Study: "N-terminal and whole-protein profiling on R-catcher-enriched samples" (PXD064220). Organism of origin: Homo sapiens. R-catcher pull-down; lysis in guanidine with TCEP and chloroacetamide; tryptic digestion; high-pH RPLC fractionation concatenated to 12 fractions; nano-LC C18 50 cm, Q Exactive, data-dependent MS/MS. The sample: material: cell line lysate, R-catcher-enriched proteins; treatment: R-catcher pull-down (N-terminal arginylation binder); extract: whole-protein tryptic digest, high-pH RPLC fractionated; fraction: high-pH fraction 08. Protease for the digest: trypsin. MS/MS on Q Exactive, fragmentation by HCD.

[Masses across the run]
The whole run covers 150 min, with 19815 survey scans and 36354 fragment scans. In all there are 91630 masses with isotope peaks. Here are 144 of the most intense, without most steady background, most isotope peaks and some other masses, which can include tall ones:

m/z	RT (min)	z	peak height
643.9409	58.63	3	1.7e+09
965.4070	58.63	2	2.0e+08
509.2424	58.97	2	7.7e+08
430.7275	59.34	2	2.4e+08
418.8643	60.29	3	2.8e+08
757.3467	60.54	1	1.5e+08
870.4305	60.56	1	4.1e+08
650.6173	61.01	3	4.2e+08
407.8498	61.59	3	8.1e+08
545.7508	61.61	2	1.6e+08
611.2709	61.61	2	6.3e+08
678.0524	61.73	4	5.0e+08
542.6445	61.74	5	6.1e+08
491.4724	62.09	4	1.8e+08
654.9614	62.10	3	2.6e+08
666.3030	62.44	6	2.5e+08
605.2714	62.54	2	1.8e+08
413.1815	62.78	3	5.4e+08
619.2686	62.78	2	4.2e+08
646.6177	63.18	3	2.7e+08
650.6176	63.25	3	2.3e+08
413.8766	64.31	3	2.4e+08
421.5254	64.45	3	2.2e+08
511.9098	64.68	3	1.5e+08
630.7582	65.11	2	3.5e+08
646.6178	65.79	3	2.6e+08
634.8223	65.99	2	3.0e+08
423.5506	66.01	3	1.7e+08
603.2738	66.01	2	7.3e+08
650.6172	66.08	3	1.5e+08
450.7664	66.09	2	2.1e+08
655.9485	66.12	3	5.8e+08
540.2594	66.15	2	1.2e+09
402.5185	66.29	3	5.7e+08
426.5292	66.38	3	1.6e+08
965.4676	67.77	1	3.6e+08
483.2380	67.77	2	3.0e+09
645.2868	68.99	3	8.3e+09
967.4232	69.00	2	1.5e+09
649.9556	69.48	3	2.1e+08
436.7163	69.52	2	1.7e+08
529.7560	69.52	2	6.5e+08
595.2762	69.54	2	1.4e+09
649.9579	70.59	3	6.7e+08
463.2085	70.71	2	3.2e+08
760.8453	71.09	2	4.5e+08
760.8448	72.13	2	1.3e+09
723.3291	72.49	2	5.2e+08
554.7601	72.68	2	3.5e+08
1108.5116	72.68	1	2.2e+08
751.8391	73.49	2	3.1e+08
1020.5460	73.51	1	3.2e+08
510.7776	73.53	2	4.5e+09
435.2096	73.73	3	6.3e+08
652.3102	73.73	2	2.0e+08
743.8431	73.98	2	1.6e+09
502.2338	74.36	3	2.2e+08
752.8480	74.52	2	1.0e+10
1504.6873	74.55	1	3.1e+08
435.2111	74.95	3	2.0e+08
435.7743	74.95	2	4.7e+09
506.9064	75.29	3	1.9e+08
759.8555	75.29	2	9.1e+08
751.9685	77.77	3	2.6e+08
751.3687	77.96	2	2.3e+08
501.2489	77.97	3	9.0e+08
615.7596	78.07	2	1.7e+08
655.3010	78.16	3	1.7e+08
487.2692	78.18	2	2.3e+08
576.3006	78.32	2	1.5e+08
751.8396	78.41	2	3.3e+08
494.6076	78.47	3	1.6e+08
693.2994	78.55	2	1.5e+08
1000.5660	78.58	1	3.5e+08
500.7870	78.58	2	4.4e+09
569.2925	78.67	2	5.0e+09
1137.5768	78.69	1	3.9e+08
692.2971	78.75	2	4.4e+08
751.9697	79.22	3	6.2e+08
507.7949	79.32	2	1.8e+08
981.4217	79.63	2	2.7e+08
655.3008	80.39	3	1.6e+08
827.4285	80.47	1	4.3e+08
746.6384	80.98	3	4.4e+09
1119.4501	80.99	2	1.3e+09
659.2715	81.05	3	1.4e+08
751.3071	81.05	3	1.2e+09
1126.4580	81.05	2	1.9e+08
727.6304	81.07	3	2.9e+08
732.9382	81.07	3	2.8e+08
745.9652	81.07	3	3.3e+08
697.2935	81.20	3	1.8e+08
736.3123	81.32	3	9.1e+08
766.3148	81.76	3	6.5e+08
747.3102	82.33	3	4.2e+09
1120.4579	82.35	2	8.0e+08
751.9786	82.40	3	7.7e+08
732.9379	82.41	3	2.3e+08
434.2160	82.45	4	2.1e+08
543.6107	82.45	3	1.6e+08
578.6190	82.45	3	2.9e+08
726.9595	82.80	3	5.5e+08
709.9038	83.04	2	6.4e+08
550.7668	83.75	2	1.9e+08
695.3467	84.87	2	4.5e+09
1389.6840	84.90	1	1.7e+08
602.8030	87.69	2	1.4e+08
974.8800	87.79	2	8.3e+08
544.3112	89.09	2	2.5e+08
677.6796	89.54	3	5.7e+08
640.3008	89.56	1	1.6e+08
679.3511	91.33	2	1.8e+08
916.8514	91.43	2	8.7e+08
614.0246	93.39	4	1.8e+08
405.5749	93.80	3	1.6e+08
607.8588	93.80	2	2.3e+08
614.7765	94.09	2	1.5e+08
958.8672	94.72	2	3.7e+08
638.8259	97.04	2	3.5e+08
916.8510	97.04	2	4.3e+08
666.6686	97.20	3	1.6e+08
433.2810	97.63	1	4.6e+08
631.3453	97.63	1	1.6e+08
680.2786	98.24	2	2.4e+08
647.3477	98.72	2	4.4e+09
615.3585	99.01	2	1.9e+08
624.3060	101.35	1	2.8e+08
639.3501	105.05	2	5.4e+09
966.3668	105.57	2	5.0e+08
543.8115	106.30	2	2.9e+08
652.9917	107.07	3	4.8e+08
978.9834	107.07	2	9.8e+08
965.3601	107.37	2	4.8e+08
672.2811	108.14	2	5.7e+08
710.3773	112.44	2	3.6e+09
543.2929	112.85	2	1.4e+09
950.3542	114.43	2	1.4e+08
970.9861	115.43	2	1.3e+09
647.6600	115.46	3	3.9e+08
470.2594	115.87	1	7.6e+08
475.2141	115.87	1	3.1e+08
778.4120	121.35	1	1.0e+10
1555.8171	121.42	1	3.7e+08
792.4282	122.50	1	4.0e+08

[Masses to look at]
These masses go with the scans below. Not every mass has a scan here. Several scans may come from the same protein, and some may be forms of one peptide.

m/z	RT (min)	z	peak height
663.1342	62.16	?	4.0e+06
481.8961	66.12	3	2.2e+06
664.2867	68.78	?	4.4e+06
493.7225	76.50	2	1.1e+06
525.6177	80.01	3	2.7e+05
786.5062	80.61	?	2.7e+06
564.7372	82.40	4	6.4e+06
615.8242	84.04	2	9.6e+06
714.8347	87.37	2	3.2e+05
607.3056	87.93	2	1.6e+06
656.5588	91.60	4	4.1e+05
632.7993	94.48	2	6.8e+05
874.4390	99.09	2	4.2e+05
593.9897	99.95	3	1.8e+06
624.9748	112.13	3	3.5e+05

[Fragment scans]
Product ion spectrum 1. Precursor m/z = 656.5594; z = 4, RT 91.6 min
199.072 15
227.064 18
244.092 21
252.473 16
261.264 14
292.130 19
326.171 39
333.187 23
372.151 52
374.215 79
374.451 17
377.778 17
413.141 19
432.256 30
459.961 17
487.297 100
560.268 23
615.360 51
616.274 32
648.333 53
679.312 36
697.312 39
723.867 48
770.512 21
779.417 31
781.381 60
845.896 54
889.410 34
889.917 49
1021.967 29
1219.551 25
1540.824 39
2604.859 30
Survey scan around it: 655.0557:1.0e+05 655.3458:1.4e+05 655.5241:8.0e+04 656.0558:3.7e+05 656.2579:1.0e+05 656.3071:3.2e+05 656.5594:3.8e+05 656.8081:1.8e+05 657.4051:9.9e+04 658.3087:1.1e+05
Candidate: QDQPIDFSEDARPSPC[Carbamidomethyl]YQLAQR as its M+2 isotope - highly likely
Peak identities:
  227.064 b2-NH3
  244.092 b2
  292.130 int. YQ
  326.171 int. PID
  372.151 b3
  374.215 y3
  487.297 y4
  560.268 int. PIDFS
  615.360 y5
  679.312 b6-H2O
  697.312 b6
  723.867 y12(2+)
  781.381 y13(2+)
  845.896 y14(2+)
  889.410 y15(2+)
  889.917 y15(2+) M+1

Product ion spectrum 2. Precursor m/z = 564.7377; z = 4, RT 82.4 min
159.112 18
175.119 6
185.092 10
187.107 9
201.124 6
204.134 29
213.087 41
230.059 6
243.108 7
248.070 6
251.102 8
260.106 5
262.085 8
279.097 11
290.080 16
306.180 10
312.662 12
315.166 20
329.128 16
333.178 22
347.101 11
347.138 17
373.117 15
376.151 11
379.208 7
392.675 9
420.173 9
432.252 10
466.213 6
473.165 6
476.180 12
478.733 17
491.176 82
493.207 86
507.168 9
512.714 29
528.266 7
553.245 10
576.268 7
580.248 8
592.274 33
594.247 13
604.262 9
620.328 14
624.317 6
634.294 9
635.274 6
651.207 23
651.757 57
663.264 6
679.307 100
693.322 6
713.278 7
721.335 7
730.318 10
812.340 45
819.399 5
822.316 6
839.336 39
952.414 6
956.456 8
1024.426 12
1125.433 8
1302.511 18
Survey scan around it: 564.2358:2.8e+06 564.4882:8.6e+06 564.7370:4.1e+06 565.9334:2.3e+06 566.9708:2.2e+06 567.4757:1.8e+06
Candidate: HVSVC[Carbamidomethyl]RNC[Carbamidomethyl]EC[Carbamidomethyl]LSC[Carbamidomethyl]IDC[Carbamidomethyl]GK as its M+2 isotope - about even
Peak identities:
  187.107 y2-NH3
  204.134 y2
  347.138 y3-NH3
  420.173 y7(2+)
  476.180 int. SC[Carbamidomethyl]ID
  592.274 y5
  651.757 b10(2+)
  822.316 y7-NH3
  839.336 y7
  952.414 y8
  1302.511 b10

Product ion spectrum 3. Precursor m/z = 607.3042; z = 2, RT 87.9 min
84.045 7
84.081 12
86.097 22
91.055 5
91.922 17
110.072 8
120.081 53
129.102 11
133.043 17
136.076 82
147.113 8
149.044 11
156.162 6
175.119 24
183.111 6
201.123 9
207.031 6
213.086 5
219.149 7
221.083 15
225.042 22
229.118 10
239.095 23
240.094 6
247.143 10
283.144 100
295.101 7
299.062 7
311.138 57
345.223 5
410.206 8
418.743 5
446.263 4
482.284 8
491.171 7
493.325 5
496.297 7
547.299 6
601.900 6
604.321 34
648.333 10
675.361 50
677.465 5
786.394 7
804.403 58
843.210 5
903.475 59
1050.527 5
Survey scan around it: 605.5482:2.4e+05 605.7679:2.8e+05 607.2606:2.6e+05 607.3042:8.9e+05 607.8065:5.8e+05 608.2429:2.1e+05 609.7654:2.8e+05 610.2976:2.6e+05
Candidate: YFVEAGAMAVR - almost certain
Peak identities:
  84.045 imm E-H2O
  120.081 imm F
  136.076 imm Y
  175.119 y1
  201.123 int. VE-CO
  219.149 int. FV-CO
  229.118 int. VE
  247.143 int. FV
  283.144 a2
  311.138 b2
  345.223 y3
  410.206 b3
  547.299 y5
  604.321 y6
  675.361 y7
  786.394 y8-H2O
  804.403 y8
  903.475 y9
  1050.527 y10

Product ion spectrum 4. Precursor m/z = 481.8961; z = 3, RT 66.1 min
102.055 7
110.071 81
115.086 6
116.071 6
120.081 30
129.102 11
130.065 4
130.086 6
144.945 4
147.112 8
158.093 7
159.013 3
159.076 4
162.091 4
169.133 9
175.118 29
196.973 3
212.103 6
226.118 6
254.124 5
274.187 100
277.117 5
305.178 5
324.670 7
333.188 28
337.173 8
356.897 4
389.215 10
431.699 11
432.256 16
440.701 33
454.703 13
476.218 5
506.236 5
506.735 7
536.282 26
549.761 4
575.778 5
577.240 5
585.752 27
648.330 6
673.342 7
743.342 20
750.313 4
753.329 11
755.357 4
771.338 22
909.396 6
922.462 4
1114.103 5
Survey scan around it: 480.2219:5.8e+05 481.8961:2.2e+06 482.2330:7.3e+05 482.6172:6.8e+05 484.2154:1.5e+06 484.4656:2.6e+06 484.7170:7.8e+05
Candidate: FERPD[Dehydrated]GSHFDVR - more likely than not or FERPDGS[Dehydrated]HFDVR - less likely
The fragments leave the site open.
Peak identities, assuming the first:
  102.055 imm E
  110.071 imm H
  120.081 imm F
  158.093 y1-NH3
  175.118 y1
  274.187 y2
  277.117 b2
  337.173 y5(2+)
  389.215 y3
  454.703 b8(2+)
  476.218 parent-NH3(3+)
  506.236 y9(2+)
  536.282 y4
  575.778 y10-NH3(2+)
  577.240 b10-NH3(2+)
  585.752 b10(2+)
  673.342 y5
  743.342 y6-NH3
  753.329 b7-H2O
  771.338 b7

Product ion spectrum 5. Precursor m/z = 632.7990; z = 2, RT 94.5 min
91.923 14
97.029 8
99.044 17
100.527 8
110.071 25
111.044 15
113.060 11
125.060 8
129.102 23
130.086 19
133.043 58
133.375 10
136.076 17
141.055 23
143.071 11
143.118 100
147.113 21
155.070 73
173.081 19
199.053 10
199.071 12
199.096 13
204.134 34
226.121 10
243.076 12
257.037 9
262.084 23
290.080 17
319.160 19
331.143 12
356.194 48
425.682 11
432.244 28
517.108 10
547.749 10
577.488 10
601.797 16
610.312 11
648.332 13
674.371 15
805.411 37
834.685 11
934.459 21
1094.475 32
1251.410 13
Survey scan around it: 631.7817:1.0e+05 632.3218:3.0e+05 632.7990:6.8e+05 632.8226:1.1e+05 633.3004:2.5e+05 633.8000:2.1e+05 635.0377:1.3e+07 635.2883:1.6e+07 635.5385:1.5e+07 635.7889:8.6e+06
Candidate: GIC[Carbamidomethyl]EMELLDGK - almost certain
Peak identities:
  129.102 y1-H2O
  130.086 y1-NH3
  133.043 imm C(cam)
  143.118 a2
  147.113 y1
  204.134 y2
  319.160 y3
  331.143 b3
  432.244 y4
  547.749 y9(2+)
  674.371 y6
  805.411 y7
  934.459 y8
  1094.475 y9

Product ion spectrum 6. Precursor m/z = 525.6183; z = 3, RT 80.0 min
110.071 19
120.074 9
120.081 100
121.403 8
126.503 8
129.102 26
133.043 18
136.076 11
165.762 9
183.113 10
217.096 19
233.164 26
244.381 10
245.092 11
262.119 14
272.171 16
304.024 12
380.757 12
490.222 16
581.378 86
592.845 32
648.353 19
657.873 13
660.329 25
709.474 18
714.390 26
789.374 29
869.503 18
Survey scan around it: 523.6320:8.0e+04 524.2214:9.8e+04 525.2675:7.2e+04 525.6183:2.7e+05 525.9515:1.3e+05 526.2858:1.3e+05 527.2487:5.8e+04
Candidate: FNETTLC[Carbamidomethyl]KPLVPR - almost certain
Peak identities:
  120.081 imm F
  133.043 imm C(cam)
  245.092 b2-NH3
  262.119 b2
  272.171 y2
  581.378 y5
  592.845 y10(2+)
  709.474 y6
  714.390 y12(2+)
  869.503 y7

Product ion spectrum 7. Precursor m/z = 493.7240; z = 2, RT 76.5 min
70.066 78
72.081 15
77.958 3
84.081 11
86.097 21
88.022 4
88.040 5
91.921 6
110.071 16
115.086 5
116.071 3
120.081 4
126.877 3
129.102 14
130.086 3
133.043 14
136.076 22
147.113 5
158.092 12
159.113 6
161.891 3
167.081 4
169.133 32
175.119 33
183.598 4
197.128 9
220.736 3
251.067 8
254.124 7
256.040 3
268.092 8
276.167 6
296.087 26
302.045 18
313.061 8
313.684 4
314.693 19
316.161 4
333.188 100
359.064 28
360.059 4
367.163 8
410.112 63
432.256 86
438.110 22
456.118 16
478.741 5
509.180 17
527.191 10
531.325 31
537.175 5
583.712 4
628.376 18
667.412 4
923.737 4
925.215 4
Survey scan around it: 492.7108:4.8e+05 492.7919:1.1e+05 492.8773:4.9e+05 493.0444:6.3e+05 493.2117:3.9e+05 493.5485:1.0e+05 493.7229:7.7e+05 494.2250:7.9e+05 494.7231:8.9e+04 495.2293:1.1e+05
Candidate: unknown

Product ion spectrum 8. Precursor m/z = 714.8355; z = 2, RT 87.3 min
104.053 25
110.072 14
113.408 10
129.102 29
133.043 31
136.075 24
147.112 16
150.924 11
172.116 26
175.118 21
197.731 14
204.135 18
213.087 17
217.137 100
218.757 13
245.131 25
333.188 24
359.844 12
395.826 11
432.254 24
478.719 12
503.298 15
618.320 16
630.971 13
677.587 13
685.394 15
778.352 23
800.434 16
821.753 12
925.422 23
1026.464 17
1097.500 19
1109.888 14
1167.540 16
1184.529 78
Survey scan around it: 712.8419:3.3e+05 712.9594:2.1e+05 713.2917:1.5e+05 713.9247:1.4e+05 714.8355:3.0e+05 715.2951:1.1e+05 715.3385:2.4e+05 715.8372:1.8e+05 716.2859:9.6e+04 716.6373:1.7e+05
Candidate: MISATFC[Carbamidomethyl]DSQLR - almost certain
Peak identities:
  104.053 imm M
  133.043 imm C(cam)
  175.118 y1
  217.137 a2
  245.131 b2
  503.298 y4
  618.320 y5
  778.352 y6
  925.422 y7
  1026.464 y8
  1097.500 y9
  1184.529 y10

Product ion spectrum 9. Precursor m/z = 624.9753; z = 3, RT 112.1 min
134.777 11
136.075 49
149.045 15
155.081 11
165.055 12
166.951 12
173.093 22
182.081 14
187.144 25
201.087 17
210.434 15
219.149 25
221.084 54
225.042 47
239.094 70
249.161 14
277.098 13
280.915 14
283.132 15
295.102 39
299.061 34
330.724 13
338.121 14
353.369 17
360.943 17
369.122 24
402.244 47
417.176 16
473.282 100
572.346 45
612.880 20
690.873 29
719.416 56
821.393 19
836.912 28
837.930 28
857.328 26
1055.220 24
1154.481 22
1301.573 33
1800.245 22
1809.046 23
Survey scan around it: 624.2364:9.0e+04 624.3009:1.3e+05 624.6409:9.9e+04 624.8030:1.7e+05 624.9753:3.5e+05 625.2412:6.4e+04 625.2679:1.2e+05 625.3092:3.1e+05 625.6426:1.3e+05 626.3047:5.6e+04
Candidate: AEYEGDGIPTVFVAVAGR with a sodium ion in place of a proton (+21.982 Da) (unlocalised) - about even
Peak identities:
  136.075 imm Y
  173.093 a2
  201.087 b2
  402.244 y4
  473.282 y5
  572.346 y6
  690.873 y14(2+)
  719.416 y7
  836.912 y16(2+)
  857.328 b8
  1154.481 b11
  1301.573 b12

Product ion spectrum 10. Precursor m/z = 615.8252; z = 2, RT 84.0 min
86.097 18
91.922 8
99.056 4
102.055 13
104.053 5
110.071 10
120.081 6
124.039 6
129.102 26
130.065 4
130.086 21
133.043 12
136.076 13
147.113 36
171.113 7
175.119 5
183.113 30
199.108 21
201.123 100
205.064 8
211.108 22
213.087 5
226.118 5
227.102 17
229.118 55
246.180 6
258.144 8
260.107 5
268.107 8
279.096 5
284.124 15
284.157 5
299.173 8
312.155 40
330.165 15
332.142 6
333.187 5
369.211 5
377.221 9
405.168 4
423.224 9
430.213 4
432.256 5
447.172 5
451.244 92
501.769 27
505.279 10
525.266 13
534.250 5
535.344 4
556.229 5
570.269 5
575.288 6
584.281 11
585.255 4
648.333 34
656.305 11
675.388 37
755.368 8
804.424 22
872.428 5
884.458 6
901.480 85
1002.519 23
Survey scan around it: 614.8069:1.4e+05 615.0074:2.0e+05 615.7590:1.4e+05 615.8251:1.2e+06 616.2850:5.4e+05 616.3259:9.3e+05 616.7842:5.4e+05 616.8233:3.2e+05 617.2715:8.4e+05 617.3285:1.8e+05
Candidate: EVTPEGLQMVK - almost certain
Peak identities:
  86.097 imm L/I
  102.055 a1
  104.053 imm M
  129.102 y1-H2O
  130.086 y1-NH3
  147.113 y1
  171.113 int. GL
  199.108 int. TP
  201.123 a2
  211.108 b2-H2O
  227.102 int. PE
  229.118 b2
  246.180 y2
  260.107 int. QM
  284.124 int. PEG
  299.173 int. GLQ
  312.155 b3-H2O
  330.165 b3
  377.221 y3
  430.213 int. GLQM
  451.244 y8(2+)
  501.769 y9(2+)
  505.279 y4
  525.266 int. PEGLQ
  656.305 int. PEGLQM
  675.388 y6
  804.424 y7
  884.458 y8-NH3
  901.480 y8
  1002.519 y9

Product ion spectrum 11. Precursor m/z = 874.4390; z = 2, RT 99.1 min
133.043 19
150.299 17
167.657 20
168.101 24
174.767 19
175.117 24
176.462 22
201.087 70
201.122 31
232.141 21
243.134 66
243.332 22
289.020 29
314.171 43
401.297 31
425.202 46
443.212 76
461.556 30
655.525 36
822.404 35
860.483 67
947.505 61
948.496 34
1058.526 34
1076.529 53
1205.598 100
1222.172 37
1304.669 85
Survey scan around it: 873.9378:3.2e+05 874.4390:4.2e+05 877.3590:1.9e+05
Candidate: EALEVEESGSDDLLIK as its M+1 isotope - highly likely
Peak identities:
  201.087 b2
  243.134 int. LE
  314.171 b3
  425.202 b4-H2O
  443.212 b4
  860.483 y8
  947.505 y9
  1058.526 y10-H2O
  1076.529 y10
  1205.598 y11
  1304.669 y12

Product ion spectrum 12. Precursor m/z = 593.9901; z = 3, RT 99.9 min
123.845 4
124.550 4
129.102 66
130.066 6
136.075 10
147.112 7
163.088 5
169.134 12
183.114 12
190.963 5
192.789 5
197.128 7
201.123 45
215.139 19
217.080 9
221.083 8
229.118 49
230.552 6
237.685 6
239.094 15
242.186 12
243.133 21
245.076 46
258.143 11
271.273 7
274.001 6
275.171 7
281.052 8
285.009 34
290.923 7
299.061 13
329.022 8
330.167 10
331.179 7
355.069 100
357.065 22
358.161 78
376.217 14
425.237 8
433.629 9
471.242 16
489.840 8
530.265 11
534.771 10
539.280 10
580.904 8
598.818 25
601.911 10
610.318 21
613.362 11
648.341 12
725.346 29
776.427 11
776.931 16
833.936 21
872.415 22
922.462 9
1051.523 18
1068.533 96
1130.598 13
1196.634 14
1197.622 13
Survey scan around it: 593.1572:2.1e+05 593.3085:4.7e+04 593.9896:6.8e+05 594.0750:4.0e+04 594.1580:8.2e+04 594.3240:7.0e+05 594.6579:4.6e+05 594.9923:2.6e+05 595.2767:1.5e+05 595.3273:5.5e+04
Candidate: no confident match

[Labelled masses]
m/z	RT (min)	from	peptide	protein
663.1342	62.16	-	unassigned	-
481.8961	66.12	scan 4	FERPD[Dehydrated]GSHFDVR (site uncertain)	POLDIP2
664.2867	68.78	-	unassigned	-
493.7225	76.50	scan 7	unassigned	-
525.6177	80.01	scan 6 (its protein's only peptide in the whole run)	FNETTLC[Carbamidomethyl]KPLVPR	IP6K2 (rests on one peptide)
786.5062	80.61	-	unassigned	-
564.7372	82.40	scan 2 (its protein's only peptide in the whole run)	HVSVC[Carbamidomethyl]RNC[Carbamidomethyl]EC[Carbamidomethyl]LSC[Carbamidomethyl]IDC[Carbamidomethyl]GK as its M+2 isotope (uncertain)	LYAR, if the peptide is right (rests on one peptide)
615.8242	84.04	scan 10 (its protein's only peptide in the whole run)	EVTPEGLQMVK	PAICS (rests on one peptide)
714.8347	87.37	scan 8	MISATFC[Carbamidomethyl]DSQLR	NCAPD2
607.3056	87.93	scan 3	YFVEAGAMAVR	TCP1
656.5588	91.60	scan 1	QDQPIDFSEDARPSPC[Carbamidomethyl]YQLAQR as its M+2 isotope	MRPL38
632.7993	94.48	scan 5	GIC[Carbamidomethyl]EMELLDGK	NCAPD2
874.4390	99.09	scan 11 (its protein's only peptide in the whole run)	EALEVEESGSDDLLIK as its M+1 isotope	PJA2 (rests on one peptide)
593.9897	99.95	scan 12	unassigned	-
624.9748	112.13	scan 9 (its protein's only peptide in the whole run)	AEYEGDGIPTVFVAVAGR with a sodium ion in place of a proton (+21.982 Da); the site is not settled (only a guess)	PAICS, if the peptide is right (rests on one peptide)

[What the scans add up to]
- Scans 5 and 8: 2 peptides of Condensin complex subunit 1 (NCAPD2, Q15021). These scans cover residues 998-1008 and 1046-1057 of its 1401 residues.